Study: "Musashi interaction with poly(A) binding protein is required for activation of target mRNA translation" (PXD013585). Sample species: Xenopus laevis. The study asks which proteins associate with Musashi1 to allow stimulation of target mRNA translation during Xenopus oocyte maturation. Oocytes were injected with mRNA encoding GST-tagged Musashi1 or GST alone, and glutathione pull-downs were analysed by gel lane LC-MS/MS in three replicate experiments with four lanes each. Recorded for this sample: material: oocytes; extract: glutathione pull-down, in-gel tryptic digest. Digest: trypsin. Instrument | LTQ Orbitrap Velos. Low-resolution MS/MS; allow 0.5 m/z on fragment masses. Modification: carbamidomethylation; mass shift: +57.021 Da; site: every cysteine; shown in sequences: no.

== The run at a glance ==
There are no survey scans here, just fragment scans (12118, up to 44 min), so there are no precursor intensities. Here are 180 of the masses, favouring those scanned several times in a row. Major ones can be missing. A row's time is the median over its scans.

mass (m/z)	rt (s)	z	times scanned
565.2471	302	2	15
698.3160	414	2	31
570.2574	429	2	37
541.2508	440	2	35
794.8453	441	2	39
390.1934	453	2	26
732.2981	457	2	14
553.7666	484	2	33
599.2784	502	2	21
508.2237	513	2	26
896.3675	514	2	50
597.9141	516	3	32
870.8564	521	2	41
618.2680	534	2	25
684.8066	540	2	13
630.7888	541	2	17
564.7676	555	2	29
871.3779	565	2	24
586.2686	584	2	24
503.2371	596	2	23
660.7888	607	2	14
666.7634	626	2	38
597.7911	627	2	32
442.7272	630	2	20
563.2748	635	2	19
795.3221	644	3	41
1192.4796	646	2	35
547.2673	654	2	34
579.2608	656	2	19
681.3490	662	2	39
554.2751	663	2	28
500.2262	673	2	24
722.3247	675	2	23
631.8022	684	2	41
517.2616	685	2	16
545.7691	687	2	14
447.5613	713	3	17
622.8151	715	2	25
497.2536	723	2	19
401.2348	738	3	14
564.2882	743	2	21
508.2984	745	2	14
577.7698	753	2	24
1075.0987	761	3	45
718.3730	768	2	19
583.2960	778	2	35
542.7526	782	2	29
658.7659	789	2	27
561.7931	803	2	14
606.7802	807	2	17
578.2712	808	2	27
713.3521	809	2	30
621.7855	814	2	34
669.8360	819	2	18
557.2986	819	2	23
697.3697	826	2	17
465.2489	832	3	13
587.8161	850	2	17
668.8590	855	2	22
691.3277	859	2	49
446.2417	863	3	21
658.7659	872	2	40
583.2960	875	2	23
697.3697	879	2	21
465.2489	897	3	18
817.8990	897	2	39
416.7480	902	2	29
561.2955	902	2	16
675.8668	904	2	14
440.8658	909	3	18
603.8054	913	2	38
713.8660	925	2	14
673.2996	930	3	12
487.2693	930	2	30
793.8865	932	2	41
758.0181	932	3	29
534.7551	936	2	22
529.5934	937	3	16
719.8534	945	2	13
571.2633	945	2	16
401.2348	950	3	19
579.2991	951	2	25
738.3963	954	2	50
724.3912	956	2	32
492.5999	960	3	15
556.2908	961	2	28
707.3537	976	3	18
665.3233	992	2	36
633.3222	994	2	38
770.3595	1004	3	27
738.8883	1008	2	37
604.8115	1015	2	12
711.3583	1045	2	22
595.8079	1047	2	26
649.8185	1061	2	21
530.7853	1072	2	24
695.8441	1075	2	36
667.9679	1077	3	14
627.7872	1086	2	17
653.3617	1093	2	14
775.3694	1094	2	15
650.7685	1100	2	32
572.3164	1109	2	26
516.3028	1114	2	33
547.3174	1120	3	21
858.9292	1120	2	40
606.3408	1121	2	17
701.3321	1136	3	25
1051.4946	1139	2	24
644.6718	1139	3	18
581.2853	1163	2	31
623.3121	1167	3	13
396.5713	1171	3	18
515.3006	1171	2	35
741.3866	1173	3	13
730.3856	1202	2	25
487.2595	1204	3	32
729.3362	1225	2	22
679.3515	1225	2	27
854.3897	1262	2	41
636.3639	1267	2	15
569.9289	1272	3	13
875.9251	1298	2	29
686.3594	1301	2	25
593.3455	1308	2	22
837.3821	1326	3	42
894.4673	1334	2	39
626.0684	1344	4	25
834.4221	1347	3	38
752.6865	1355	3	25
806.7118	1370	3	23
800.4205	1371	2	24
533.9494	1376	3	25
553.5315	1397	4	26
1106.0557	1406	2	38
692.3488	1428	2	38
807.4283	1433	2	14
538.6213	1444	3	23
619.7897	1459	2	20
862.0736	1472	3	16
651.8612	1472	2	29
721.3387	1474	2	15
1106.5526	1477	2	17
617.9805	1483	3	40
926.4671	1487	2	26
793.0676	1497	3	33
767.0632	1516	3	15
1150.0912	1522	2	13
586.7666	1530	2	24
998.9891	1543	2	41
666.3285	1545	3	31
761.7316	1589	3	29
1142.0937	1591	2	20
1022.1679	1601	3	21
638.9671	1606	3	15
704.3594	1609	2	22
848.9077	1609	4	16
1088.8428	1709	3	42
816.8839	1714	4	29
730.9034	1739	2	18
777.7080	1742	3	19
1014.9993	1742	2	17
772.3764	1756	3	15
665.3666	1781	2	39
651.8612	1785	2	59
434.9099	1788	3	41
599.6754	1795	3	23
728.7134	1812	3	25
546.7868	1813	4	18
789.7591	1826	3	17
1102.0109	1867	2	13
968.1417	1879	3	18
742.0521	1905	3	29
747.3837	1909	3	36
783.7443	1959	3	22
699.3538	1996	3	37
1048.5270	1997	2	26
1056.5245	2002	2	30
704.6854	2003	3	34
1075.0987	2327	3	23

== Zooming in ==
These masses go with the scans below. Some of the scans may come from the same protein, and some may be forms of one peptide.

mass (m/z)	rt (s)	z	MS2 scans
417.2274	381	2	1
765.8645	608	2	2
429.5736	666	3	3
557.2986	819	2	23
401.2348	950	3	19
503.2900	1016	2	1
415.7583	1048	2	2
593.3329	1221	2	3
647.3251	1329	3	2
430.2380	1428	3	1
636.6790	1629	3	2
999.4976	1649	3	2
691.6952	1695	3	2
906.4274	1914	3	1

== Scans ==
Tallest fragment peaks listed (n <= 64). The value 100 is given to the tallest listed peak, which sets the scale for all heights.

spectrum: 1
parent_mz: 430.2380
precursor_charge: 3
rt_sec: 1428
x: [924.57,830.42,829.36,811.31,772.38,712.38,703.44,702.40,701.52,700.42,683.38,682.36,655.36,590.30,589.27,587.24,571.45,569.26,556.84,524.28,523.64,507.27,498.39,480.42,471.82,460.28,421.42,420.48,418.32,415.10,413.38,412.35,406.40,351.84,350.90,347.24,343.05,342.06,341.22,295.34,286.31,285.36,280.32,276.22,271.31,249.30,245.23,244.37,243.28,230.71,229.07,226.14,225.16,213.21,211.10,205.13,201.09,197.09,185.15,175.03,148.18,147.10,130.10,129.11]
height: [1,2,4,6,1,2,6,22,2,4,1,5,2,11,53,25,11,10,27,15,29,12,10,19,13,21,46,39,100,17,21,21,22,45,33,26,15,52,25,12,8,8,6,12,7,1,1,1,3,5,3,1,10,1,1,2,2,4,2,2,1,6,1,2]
Fragment annotation:
147.10: y1+ +K
276.22: y2+ +E
347.24: y3+ +A
460.28: y4+ +L
230.71: y4++
589.27: y5+ +E
295.34: y5++
702.40: y6+ +L
351.84: y6++
480.42: y9++ +GSI
523.64: y10++ +S
243.28: b2+ +EL
587.24: b6+
700.42: b7+ +L
350.90: b7++
829.36: b8+ +E
415.10: b8++
507.27: b10++ +LA
225.16: b2-H2O+
569.26: b6-H2O+
285.36: b6-H2O++
682.36: b7-H2O+
342.06: b7-H2O++
406.40: b8-H2O++
498.39: b10-H2O++
590.30: y5+ iso1
683.38: b7-H2O+ iso1
701.52: b7+ iso1
703.44: y6+ iso1
830.42: b8+ iso1
Best candidate: ELSGSILELAEK, 0.99
From: Uncharacterized protein (XELAEV_18010842mg, A0A974DXI1)

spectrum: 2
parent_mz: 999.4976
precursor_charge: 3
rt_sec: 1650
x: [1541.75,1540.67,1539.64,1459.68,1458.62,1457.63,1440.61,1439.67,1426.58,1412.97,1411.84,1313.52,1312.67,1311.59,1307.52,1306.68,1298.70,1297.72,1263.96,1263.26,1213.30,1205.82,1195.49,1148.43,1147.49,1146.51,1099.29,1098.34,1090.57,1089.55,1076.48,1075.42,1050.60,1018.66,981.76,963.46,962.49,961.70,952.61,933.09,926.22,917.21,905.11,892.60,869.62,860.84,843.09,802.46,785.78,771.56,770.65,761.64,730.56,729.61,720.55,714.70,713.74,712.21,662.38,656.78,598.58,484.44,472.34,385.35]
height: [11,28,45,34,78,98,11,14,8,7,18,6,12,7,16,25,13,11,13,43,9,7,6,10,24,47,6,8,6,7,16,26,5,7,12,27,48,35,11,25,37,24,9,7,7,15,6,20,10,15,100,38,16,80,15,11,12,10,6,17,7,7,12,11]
Fragment annotation:
385.35: y3+ +PLR
472.34: y4+ +S
802.46: y7+ +NTD
962.49: y8+ +C
1075.42: y9+ +L
1146.51: y10+ +A
1457.63: y13+ +PTI
729.61: y13++
785.78: y14++ +I
843.09: y15++ +N
662.38: b6+
1050.60: b10+
1312.67: b12+ +YV
656.78: b12++
1426.58: b13+ +N
713.74: b13++
1539.64: b14+ +I
770.65: b14++
869.62: b16++ +PT
926.22: b17++ +I
961.70: b18++ +A
1098.34: b20++ +LC
1205.82: b22++ +NT
1263.26: b23++ +D
1306.68: b24++ +S
1411.84: b26++ +PL
1439.67: y13-H2O+
720.55: y13-H2O++
1195.49: b11-H2O+
917.21: b17-H2O++
952.61: b18-H2O++
1297.72: b24-H2O++
860.84: b16-NH3++ or b16-H2O++
1076.48: y9+ iso1
1147.49: y10+ iso1
1313.52: b12+ iso1
1440.61: y13-H2O+ iso1
1458.62: y13+ iso1
1540.67: b14+ iso1
Best candidate: ADHQPITEASYVNIPTIALCNTDSPLR, 0.30; ADHQPLTEASYVNIPTIALCNTDSPLR, 0.30; ADHQPLTEASYVNLPTIALCNTDSPLR, 0.30
From: Small ribosomal subunit protein uS2 (rpsa, Q3ZM03)

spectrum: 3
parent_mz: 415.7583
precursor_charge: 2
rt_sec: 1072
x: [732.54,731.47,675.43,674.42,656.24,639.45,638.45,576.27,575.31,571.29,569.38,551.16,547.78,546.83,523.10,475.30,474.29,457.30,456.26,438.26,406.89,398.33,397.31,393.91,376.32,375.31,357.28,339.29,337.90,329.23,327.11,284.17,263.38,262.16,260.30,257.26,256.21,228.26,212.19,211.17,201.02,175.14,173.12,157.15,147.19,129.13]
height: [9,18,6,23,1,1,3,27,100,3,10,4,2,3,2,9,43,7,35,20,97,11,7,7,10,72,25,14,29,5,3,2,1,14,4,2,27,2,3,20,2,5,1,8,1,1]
Fragment annotation:
175.14: y1+ +R
262.16: y2+ +S
375.31: y3+ +L
474.29: y4+ +V
575.31: y5+ +T
674.42: y6+ +V
337.90: y6++
731.47: y7+ +G
256.21: b3+ +VGV
456.26: b5+ +TV
569.38: b6+ +L
339.29: b4-H2O+
438.26: b5-H2O+
638.45: b7-H2O+
129.13: a2+
357.28: b4+ or y3-H2O+
406.89: precursor-H2O++
376.32: y3+ iso1
475.30: y4+ iso1
576.27: y5+ iso1
639.45: b7-H2O+ iso1
675.43: y6+ iso1
732.54: y7+ iso1
Best candidate: VGVTVLSR, 0.50; VGVTVISR, 0.50
From: carbonyl reductase (NADPH) (cbr1.L, A0A1L8HCF0)

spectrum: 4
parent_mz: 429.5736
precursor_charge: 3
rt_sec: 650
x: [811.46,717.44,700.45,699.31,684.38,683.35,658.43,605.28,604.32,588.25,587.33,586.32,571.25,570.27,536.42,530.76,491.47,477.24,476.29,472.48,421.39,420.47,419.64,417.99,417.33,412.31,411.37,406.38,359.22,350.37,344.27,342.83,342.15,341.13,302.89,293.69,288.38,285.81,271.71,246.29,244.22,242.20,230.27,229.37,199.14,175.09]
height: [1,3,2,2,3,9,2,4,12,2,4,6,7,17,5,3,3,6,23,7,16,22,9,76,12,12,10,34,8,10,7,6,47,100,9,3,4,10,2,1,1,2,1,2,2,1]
Fragment annotation:
570.27: y4+
285.81: y4++
683.35: y5+ +L
472.48: y7++ +LF
344.27: b3+ +LDD
604.32: b5+ +LF
302.89: b5++
717.44: b6+ +L
359.22: b6++
586.32: b5-H2O+
293.69: b5-H2O++
350.37: b6-H2O++
571.25: y4+ iso1
605.28: b5+ iso1
684.38: y5+ iso1
Best candidate: LDDLFLIFYK, 0.95
From: Serine/threonine-protein phosphatase with EF-hands (XELAEV_18005849mg, A0A974DYS2)

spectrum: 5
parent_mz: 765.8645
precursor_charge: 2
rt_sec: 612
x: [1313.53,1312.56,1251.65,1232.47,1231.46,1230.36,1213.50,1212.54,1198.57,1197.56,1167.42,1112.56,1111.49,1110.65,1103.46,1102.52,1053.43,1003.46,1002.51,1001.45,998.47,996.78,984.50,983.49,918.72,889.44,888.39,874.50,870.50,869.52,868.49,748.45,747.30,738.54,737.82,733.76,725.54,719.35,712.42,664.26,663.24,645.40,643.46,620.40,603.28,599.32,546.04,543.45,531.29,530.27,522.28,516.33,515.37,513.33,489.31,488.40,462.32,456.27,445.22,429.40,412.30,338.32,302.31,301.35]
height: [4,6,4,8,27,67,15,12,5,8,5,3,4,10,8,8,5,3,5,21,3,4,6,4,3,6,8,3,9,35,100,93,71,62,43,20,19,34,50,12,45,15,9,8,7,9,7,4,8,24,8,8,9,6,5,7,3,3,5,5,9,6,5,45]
Fragment annotation:
301.35: y3+ +PGK
530.27: y5+ +TQ
643.46: y6+ +I
868.49: y8+ +PQ
1110.65: y11+ +GGQ
1197.56: y12+ +S
599.32: y12++
1312.56: y13+ +D
663.24: b7+
888.39: b9+ +PQ
1001.45: b10+ +I
1102.52: b11+ +T
412.30: y4-NH3+
513.33: y5-NH3+
983.49: b10-H2O+
984.50: b10-NH3+
1212.54: b12-H2O+
1213.50: b12-NH3+
531.29: y5+ iso1
664.26: b7+ iso1
869.52: y8+ iso1
1002.51: b10+ iso1
1111.49: y11+ iso1
1198.57: y12+ iso1
1313.53: y13+ iso1
Best candidate: M(+15.99)ADSGGQPQITQPGK, 0.99
From: Protein NDRG2 (ndrg2, Q7ZY73)

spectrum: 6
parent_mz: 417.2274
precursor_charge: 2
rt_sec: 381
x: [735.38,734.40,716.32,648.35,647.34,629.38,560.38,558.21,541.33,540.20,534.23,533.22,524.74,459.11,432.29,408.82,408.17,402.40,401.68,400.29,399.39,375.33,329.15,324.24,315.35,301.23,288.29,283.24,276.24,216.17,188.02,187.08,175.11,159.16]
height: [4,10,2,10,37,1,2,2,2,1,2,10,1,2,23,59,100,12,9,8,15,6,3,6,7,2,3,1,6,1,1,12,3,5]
Fragment annotation:
175.11: y1+ +R
276.24: y2+ +T
375.33: y3+ +V
432.29: y4+ +G
533.22: y5+ +T
647.34: y6+ +N
324.24: y6++
734.40: y7+ +S
187.08: b2+ +VS
301.23: b3+ +N
402.40: b4+ +T
459.11: b5+ +G
558.21: b6+ +V
315.35: y6-H2O++
159.16: a2+
408.17: precursor-H2O++
534.23: y5+ iso1
648.35: y6+ iso1
735.38: y7+ iso1
Best candidate: VSNTGVTR, 0.99
From: T-complex protein 1 subunit delta (cct4.L, Q6GN66)

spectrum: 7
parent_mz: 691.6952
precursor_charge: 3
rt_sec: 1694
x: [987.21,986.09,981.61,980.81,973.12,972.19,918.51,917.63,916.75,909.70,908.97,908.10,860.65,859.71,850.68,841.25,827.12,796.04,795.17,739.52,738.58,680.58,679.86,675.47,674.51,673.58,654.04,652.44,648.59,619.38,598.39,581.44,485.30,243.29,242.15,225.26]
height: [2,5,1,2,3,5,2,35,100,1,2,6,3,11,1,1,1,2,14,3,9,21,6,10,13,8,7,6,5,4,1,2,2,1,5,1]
Fragment annotation:
738.58: y13++
795.17: y14++ +L
859.71: y15++ +E
916.75: y16++ +N
980.81: y17++ +Q
242.15: b2+ +LQ
485.30: b4+ +NE
Best candidate: LQNELENVSSLLEEAEKK, 0.90
From: Myosin-10-like (LOC108701185, A0A8J1LRE7)

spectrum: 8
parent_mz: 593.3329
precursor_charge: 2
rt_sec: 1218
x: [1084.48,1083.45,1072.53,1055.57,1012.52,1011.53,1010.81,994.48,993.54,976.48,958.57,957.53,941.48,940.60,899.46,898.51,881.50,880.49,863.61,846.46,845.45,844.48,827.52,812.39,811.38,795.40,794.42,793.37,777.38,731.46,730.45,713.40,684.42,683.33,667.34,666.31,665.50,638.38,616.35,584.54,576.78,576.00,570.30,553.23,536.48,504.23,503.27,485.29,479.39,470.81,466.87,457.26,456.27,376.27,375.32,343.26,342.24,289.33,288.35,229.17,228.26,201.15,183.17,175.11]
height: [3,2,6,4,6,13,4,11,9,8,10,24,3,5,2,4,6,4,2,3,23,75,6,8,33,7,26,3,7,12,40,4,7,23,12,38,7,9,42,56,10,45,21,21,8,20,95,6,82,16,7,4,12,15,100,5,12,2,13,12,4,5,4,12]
Fragment annotation:
175.11: y1+ +R
503.27: y4+ +EKA
616.35: y5+ +L
844.48: y7+ +DL
957.53: y8+ +I
479.39: y8++
536.48: y9++ +N
229.17: b2+ +NN
342.24: b3+ +I
570.30: b5+ +DL
683.33: b6+ +L
1011.53: b9+ +EKA
485.29: y4-H2O+
827.52: y7-NH3+
553.23: b5-NH3+
665.50: b6-H2O+
666.31: b6-NH3+
794.42: b7-H2O+
993.54: b9-H2O+
994.48: b9-NH3+
201.15: a2+
584.54: precursor-H2O++
504.23: y4+ iso1
667.34: b6-NH3+ iso1
684.42: b6+ iso1
845.45: y7+ iso1
958.57: y8+ iso1
1012.52: b9+ iso1
Best candidate: NNIDLLEKAR, 0.99
From: Proline-serine-threonine phosphatase-interacting protein 1 (pstpip1.L, A0A8J0UQL8)

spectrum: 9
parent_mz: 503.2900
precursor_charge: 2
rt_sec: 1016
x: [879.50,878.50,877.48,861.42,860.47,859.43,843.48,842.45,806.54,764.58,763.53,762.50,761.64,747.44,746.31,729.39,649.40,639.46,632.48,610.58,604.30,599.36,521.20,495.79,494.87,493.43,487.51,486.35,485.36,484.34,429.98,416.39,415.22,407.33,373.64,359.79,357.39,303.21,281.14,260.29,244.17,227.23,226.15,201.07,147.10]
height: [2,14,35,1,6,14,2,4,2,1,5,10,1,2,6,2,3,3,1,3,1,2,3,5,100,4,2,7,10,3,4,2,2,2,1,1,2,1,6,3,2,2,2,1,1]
Fragment annotation:
521.20: y4+
649.40: y5+ +K
485.36: b4+
859.43: b7+ +NLF
842.45: b7-NH3+
843.48: b7-NH3+ iso1
860.47: b7+ iso1
Best candidate: DLQKNLFK, 0.35; EVKKTCIK, 0.35; DLQKNFLK, 0.15; DQLKNLFK, 0.05
From: Uncharacterized protein (lbhd1.S, A0A974HKP8), if the peptide is right

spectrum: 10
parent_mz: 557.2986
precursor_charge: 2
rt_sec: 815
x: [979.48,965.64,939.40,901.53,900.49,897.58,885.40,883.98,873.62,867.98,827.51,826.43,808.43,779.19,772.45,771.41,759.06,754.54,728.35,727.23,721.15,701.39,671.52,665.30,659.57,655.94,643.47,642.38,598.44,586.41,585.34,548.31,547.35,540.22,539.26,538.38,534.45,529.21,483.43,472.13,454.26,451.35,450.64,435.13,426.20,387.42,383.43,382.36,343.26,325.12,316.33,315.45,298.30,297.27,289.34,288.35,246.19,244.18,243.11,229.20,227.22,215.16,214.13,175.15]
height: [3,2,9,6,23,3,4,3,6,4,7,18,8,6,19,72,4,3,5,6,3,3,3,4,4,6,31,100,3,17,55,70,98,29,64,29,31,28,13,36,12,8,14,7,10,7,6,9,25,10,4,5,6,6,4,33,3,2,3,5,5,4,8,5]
Fragment annotation:
175.15: y1+ +R
246.19: y2+ +A
472.13: y4+ +LL
771.41: y7+ +IDA
885.40: y8+ +N
343.26: b3+ +(+42.01)-ADN
642.38: b6+ +IDA
939.40: b9+ +LLA
454.26: y4-H2O+
325.12: b3-H2O+
643.47: b6+ iso1
772.45: y7+ iso1
Best candidate: (+42.01)-ADNIDALLAR, 0.50
From: Uncharacterized protein (XELAEV_18005937mg, A0A974DZ95), if the peptide is right

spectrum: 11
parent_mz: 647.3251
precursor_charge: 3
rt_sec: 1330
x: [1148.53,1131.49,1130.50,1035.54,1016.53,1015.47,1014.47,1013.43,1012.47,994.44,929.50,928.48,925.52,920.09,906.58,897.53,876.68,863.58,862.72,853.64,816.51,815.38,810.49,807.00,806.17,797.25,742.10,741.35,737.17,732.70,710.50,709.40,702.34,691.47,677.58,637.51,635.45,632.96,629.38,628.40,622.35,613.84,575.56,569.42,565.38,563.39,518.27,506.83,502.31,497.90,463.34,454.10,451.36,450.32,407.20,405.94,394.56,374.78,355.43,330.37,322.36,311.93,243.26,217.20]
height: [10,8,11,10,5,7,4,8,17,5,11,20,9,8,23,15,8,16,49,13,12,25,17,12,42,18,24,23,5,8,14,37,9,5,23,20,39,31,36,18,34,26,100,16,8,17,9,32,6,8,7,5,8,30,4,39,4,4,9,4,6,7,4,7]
Fragment annotation:
450.32: y3+ +FRK
565.38: y4+ +D
622.35: y5+ +G
311.93: y5++
709.40: y6+ +S
355.43: y6++
810.49: y7+ +T
405.94: y7++
925.52: y8+ +D
463.34: y8++
1012.47: y9+ +S
506.83: y9++
920.09: y16++
613.84: y16+++
928.48: b8+
1015.47: b9+ +S
1130.50: b10+ +D
897.53: b16++
691.47: y6-H2O+
994.44: y9-H2O+
497.90: y9-H2O++
451.36: y3+ iso1
710.50: y6+ iso1
929.50: b8+ iso1
1013.43: y9+ iso1
1016.53: b9+ iso1
1131.49: b10+ iso1
Best candidate: TELEKDIVSDTSGDFRK, 0.95
From: Annexin A2-A (anxa2-a, P27006)

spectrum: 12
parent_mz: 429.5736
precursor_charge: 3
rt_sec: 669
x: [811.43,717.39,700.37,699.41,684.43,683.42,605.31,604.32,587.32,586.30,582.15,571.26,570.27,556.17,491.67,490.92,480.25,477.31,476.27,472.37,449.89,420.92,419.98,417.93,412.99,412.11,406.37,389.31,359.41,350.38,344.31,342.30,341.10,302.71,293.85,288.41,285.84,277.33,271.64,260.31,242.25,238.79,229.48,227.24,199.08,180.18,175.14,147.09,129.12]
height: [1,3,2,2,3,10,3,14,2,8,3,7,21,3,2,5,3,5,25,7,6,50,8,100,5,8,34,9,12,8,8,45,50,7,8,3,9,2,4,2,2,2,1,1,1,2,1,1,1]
Same precursor as scan 4 and at about the same time. The peaks in common include that scan's b5+, b5++, b6+, b6++, y4+, y4++, y5+ and y7++.
Fragment annotation:
570.27: y4+
285.84: y4++
683.42: y5+ +L
472.37: y7++ +LF
344.31: b3+ +LDD
604.32: b5+ +LF
302.71: b5++
717.39: b6+ +L
359.41: b6++
586.30: b5-H2O+
293.85: b5-H2O++
699.41: b6-H2O+
350.38: b6-H2O++
480.25: b8-H2O++
571.26: y4+ iso1
605.31: b5+ iso1
684.43: y5+ iso1
Best candidate: LDDLFLIFYK, 0.99
From: Serine/threonine-protein phosphatase with EF-hands (XELAEV_18005849mg, A0A974DYS2)

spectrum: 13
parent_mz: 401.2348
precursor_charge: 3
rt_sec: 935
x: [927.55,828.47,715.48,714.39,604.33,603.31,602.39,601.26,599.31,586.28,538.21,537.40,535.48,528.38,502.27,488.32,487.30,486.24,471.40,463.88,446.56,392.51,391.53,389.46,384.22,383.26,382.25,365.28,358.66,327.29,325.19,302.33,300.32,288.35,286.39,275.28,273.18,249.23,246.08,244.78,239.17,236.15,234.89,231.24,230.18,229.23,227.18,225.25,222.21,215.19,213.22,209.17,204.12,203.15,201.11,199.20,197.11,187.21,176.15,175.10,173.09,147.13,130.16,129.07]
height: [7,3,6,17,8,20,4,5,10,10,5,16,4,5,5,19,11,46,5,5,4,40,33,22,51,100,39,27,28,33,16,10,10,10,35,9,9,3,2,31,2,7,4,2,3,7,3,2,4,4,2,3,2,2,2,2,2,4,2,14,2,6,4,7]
Fragment annotation:
147.13: y1+ +K
275.28: y2+ +Q
537.40: y8++
828.47: b6+
927.55: b7+ +V
358.66: b5++ or y8+++
Best candidate: QMWRILVQK, 0.90; LRSEIDNVKK, 0.05
From: Uncharacterized protein (XELAEV_18006238mg, A0A974I3Y0)

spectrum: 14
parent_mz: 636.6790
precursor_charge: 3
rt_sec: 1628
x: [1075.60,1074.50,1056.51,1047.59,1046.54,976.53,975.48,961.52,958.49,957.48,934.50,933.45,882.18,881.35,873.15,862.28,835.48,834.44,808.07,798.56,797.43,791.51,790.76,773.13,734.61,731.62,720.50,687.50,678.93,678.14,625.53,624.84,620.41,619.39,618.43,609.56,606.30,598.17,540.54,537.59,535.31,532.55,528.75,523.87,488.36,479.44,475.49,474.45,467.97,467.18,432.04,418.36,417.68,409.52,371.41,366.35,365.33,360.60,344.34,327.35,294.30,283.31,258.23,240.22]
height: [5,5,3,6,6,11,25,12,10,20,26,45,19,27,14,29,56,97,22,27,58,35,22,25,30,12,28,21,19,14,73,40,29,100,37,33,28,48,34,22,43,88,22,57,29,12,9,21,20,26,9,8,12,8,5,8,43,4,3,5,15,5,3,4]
Fragment annotation:
294.30: y2+ +FK
365.33: y3+ +A
606.30: y6+ +AGI
720.50: y7+ +N
360.60: y7++
834.44: y8+ +N
417.68: y8++
933.45: y9+ +V
467.18: y9++
1046.54: y10+ +L
523.87: y10++
258.23: b2+ +EK
862.28: b8+
432.04: b8++
975.48: b9+ +L
488.36: b9++
1074.50: b10+ +V
808.07: b16++
957.48: b9-H2O+
479.44: b9-H2O++
1056.51: b10-H2O+
528.75: b10-H2O++
535.31: y5+ or b5+
687.50: b13++ or y13++
366.35: y3+ iso1
835.48: y8+ iso1
934.50: y9+ iso1
958.49: b9-H2O+ iso1
976.53: b9+ iso1
Best candidate: EKYGGIDVLVNNAGIAFK, 0.99
From: a variant or close relative of carbonyl reductase (NADPH) (cbr1.L, A0A1L8HCF0)

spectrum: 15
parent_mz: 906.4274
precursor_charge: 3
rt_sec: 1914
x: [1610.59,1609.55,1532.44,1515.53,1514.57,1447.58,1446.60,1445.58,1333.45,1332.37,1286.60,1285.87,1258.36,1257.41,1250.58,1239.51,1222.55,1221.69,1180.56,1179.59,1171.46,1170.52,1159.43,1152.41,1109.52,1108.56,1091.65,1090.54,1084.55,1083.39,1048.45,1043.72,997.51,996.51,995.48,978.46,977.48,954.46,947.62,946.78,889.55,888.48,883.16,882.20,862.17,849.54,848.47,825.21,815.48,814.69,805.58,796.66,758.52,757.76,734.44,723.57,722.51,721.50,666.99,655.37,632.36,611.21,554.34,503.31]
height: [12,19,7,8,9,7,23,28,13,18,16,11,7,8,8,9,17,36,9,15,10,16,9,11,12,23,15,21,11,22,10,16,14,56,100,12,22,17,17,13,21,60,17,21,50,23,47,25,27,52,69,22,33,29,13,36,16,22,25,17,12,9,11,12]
Fragment annotation:
503.31: y4+
632.36: y5+ +E
848.47: y7+ +DT
995.48: y8+ +F
1108.56: y9+ +I
1179.59: y10+ +A
1250.58: y11+ +A
825.21: y15++
954.46: y17++ +EE
1170.52: b11+
1257.41: b12+ +S
734.44: b14++ +PI
1609.55: b16+ +AA
805.58: b16++
862.17: b17++ +I
1043.72: b20++ +FDT
1221.69: b23++ +ENI
977.48: y8-H2O+
1090.54: y9-H2O+
1152.41: b11-H2O+
1239.51: b12-H2O+
796.66: b16-H2O++
849.54: y7+ iso1
978.46: y8-H2O+ iso1
996.51: y8+ iso1
1091.65: y9-H2O+ iso1
1109.52: y9+ iso1
1171.46: b11+ iso1
1180.56: y10+ iso1
1258.36: b12+ iso1
1610.59: b16+ iso1
Best candidate: SGSYSDTLEETSPIAAIFDTENIEK, 0.99
From: Desmoplakin isoform X1 (dsp.L, A0A8J0VP13)

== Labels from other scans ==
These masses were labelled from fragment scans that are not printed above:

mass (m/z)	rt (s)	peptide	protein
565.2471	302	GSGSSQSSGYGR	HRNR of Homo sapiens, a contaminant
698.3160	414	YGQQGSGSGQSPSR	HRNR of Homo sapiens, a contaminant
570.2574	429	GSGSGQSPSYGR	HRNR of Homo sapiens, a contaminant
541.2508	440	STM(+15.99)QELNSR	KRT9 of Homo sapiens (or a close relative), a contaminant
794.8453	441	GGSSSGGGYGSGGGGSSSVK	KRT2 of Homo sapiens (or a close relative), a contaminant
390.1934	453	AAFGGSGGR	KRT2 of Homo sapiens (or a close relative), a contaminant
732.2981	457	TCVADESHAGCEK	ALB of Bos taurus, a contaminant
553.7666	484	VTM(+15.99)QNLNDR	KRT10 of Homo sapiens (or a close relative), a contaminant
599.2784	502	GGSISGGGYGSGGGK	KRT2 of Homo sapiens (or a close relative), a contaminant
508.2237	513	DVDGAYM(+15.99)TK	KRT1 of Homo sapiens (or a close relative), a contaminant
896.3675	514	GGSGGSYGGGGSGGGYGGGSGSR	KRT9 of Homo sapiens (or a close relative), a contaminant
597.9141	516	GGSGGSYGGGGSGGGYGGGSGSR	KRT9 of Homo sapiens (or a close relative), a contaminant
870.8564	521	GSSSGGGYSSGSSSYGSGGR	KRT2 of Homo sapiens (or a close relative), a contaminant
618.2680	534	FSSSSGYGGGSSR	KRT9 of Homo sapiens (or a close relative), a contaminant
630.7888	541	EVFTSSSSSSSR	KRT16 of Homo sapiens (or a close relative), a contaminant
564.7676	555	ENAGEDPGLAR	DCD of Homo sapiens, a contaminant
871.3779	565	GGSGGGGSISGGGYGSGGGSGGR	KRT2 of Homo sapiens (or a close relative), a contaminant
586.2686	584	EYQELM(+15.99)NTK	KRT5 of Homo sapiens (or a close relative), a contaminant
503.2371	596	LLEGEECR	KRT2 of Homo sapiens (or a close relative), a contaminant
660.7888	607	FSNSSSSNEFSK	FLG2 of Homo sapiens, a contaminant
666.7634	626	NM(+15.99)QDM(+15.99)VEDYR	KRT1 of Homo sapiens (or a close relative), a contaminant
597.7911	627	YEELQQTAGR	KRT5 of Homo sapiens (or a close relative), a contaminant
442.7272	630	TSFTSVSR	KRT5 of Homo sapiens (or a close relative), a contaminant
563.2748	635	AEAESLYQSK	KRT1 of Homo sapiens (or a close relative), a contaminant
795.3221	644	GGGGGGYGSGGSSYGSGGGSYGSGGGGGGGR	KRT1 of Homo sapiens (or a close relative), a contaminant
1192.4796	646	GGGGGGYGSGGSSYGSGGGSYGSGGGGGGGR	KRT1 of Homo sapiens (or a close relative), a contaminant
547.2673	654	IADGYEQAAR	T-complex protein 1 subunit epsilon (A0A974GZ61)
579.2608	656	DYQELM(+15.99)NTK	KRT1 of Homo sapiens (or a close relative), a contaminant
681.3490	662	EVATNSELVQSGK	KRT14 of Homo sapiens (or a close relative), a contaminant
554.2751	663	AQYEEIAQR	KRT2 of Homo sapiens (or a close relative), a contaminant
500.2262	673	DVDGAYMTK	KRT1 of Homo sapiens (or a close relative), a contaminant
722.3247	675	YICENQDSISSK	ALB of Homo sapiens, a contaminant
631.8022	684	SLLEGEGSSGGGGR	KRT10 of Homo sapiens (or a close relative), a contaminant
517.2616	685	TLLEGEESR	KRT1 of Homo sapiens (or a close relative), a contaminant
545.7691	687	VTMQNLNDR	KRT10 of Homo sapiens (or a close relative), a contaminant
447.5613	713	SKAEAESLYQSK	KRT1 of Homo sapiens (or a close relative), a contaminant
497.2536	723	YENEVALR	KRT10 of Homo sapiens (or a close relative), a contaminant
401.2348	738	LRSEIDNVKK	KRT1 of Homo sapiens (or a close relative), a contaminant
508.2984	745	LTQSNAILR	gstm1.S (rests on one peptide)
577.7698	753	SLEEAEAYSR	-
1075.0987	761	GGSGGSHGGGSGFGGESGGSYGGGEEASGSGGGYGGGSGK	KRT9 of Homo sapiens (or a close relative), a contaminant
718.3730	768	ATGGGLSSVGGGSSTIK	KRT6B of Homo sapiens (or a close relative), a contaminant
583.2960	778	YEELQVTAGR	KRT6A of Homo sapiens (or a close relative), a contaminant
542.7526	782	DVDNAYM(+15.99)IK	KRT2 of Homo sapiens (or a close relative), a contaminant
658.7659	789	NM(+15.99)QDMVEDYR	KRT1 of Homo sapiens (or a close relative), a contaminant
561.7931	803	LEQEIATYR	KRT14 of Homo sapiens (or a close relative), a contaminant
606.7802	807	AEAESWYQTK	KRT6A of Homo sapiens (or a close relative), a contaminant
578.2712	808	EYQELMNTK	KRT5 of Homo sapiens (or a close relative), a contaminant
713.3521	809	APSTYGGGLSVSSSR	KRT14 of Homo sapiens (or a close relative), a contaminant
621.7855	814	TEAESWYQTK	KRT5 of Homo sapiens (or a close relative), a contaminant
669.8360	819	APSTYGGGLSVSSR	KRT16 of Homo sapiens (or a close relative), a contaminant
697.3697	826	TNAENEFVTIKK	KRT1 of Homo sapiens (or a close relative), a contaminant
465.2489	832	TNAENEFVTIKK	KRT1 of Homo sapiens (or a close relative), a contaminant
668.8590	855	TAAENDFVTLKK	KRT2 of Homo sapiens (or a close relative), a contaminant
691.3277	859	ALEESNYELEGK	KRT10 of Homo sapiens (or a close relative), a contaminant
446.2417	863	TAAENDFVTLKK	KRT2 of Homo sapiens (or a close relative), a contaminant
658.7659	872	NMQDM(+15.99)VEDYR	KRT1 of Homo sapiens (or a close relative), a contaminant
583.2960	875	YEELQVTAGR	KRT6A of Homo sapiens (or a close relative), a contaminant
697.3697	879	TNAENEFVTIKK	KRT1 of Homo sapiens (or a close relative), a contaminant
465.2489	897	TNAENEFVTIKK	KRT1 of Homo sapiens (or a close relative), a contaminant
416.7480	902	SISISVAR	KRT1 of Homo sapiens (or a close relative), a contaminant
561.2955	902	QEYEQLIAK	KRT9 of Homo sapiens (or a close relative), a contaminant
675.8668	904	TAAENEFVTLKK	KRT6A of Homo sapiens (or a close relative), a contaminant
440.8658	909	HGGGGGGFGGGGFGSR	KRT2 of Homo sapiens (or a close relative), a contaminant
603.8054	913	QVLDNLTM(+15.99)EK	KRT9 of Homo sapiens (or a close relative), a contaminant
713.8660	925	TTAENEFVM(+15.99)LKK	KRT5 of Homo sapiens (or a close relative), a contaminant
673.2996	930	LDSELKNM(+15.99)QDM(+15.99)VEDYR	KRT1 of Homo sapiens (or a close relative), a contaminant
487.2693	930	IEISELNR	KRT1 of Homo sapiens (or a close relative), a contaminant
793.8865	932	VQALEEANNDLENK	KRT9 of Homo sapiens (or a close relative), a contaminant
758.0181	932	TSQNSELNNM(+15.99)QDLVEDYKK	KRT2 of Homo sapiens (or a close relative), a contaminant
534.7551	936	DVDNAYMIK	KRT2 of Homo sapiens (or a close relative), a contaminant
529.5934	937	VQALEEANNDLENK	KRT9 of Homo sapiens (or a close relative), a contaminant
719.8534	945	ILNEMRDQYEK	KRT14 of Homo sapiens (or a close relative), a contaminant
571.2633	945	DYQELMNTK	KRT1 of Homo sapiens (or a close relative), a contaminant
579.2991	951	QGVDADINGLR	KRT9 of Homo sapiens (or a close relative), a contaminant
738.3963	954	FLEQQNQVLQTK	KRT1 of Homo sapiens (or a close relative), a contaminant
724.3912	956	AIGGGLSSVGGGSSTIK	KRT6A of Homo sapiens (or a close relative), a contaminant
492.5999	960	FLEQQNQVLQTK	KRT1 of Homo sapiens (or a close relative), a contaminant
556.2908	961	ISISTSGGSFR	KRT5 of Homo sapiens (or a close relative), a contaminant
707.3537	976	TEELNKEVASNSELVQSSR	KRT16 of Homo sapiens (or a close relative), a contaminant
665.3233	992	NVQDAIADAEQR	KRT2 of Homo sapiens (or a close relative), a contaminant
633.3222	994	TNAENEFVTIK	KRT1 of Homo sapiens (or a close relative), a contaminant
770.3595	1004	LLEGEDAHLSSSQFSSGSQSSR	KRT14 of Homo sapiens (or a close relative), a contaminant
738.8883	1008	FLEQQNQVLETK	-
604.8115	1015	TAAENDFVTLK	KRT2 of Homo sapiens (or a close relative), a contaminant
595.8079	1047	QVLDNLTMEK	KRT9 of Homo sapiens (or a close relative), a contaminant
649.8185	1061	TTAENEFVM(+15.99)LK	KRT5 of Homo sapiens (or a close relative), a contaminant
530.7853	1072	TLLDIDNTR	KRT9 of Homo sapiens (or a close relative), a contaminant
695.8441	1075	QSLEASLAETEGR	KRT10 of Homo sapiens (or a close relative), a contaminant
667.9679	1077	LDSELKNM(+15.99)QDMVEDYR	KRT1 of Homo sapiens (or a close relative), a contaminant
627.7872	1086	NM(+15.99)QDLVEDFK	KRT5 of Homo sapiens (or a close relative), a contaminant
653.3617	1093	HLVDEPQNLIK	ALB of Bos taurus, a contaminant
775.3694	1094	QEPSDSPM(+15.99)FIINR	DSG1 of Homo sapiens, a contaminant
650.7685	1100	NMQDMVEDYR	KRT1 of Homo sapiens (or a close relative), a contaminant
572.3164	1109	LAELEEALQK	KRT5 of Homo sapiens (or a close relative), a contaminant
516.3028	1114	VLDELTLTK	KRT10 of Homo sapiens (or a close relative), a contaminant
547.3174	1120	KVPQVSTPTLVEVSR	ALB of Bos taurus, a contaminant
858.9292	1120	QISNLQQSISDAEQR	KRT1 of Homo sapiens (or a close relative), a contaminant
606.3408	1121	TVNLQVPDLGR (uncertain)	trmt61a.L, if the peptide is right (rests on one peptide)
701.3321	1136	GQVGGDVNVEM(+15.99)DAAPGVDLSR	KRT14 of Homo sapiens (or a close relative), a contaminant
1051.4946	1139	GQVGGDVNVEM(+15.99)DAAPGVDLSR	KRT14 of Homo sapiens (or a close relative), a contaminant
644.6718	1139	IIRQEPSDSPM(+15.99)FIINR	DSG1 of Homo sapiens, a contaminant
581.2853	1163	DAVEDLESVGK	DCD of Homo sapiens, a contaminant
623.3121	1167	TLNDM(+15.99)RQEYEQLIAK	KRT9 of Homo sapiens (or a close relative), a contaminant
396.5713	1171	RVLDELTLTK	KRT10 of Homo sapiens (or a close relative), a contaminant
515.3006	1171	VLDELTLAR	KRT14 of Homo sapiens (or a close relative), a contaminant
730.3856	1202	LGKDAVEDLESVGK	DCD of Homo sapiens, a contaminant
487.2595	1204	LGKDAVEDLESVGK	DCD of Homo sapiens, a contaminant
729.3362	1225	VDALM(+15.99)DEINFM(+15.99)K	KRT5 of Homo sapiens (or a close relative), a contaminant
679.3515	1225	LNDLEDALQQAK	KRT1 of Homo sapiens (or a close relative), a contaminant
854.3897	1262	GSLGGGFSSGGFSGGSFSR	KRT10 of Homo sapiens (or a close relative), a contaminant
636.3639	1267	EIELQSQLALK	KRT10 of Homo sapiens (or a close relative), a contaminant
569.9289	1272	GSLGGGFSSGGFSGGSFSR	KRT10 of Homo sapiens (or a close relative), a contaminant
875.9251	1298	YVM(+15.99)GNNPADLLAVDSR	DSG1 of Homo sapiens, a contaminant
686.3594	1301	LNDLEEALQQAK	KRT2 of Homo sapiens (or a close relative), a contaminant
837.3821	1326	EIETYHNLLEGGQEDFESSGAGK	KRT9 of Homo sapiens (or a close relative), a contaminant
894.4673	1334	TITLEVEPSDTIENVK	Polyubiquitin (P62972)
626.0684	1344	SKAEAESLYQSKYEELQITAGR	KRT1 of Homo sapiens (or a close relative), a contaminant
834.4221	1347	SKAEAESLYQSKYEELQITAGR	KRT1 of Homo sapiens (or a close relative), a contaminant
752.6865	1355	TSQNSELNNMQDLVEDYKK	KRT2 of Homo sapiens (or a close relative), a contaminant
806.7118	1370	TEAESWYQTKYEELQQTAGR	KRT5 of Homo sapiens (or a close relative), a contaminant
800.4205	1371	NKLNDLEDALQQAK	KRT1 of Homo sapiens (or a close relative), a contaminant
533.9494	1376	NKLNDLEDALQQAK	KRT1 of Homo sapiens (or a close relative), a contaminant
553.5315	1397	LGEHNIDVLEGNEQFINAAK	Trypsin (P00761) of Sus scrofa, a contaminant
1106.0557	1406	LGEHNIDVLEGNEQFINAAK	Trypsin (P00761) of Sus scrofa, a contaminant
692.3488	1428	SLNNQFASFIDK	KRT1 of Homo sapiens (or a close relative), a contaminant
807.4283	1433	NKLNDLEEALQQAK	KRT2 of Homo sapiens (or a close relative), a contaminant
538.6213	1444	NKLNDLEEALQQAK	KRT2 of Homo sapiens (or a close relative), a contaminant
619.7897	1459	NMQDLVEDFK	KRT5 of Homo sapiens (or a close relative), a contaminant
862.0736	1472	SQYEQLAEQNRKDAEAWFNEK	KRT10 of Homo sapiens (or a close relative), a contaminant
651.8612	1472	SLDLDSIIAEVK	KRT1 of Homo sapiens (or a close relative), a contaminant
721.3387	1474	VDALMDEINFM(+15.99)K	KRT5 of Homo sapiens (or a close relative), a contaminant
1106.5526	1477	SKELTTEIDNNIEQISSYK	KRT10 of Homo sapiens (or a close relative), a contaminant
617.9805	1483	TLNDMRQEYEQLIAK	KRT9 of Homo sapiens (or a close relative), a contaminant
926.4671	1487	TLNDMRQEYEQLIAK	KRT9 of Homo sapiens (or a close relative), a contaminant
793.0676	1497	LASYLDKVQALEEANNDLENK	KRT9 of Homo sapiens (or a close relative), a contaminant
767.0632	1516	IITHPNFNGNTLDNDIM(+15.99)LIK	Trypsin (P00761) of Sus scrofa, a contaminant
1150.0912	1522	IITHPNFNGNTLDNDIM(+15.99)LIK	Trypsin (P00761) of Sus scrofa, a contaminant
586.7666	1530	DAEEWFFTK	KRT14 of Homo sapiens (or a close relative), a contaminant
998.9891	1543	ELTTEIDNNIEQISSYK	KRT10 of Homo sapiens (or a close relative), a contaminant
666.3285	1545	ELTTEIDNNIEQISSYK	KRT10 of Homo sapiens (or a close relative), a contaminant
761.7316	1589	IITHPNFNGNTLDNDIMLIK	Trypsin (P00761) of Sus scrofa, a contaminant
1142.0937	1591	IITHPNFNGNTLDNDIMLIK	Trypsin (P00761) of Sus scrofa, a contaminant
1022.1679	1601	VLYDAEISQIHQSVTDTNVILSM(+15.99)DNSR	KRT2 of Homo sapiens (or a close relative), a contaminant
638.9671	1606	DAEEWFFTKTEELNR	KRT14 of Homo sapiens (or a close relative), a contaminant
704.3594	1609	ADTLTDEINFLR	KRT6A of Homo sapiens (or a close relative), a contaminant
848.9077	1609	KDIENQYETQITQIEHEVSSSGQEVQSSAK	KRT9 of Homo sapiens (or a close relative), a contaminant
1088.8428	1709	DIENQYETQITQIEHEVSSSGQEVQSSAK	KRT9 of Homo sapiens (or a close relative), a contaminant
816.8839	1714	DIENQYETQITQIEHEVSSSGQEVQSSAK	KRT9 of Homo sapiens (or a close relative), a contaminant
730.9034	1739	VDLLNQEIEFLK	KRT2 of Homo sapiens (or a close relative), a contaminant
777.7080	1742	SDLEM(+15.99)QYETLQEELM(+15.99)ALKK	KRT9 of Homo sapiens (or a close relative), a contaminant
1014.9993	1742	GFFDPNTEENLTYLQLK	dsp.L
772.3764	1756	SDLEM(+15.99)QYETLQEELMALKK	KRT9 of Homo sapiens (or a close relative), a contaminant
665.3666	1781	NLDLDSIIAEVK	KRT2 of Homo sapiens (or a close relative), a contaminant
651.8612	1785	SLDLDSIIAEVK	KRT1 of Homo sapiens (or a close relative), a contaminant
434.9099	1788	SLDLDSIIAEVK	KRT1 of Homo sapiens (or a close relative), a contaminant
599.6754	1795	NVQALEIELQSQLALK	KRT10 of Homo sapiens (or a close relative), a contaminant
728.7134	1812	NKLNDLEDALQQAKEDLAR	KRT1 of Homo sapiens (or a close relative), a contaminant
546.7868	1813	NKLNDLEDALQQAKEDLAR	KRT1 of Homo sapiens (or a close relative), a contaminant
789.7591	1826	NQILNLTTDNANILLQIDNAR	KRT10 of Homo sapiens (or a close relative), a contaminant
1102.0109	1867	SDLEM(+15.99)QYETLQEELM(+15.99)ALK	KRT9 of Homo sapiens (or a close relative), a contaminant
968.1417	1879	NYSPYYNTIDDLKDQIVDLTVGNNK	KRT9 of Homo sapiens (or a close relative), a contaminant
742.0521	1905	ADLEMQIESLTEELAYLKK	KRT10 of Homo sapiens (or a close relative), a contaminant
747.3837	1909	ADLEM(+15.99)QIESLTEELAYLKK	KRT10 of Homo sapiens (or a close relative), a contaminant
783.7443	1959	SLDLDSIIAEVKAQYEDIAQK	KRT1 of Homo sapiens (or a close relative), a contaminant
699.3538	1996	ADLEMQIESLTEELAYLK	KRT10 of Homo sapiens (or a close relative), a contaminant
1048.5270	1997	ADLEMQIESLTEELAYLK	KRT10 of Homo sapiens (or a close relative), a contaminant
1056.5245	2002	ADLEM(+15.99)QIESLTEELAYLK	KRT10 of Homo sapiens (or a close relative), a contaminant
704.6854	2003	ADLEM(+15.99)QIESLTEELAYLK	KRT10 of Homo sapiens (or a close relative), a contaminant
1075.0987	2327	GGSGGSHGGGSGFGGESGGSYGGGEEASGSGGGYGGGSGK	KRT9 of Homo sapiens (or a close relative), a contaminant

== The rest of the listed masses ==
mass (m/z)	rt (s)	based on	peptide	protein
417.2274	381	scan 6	VSNTGVTR	cct4.L
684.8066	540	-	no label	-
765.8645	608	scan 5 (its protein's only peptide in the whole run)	M(+15.99)ADSGGQPQITQPGK	ndrg2 (rests on one peptide)
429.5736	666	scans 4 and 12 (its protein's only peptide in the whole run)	LDDLFLIFYK	Serine/threonine-protein phosphatase with EF-hands (A0A974DYS2) (rests on one peptide)
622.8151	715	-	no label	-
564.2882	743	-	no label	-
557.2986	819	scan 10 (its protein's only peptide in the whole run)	(+42.01)-ADNIDALLAR (uncertain)	Uncharacterized protein (A0A974DZ95), if the peptide is right (rests on one peptide)
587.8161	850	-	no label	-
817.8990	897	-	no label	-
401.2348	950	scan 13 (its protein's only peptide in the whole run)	QMWRILVQK	Uncharacterized protein (A0A974I3Y0) (rests on one peptide)
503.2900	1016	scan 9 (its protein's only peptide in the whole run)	DLQKNLFK (only a guess)	lbhd1.S, if the peptide is right (rests on one peptide)
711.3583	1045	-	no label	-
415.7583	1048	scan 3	VGVTVLSR (I or L uncertain)	cbr1.L
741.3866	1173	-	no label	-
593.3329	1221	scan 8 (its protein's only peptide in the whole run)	NNIDLLEKAR	pstpip1.L (rests on one peptide)
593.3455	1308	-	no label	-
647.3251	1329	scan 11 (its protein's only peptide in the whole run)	TELEKDIVSDTSGDFRK	anxa2-a (rests on one peptide)
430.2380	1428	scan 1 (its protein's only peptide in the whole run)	ELSGSILELAEK	Uncharacterized protein (A0A974DXI1) (rests on one peptide)
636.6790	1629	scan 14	EKYGGIDVLVNNAGIAFK	a variant or close relative of cbr1.L
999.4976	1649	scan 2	ADHQPITEASYVNIPTIALCNTDSPLR (I or L uncertain)	rpsa
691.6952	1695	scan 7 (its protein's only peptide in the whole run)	LQNELENVSSLLEEAEKK	Myosin-10-like (A0A8J1LRE7) (rests on one peptide)
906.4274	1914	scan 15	SGSYSDTLEETSPIAAIFDTENIEK	dsp.L

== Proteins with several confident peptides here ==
- Scans 3 and 14: 2 peptides of carbonyl reductase (NADPH) (cbr1.L, A0A1L8HCF0) or of its close relatives.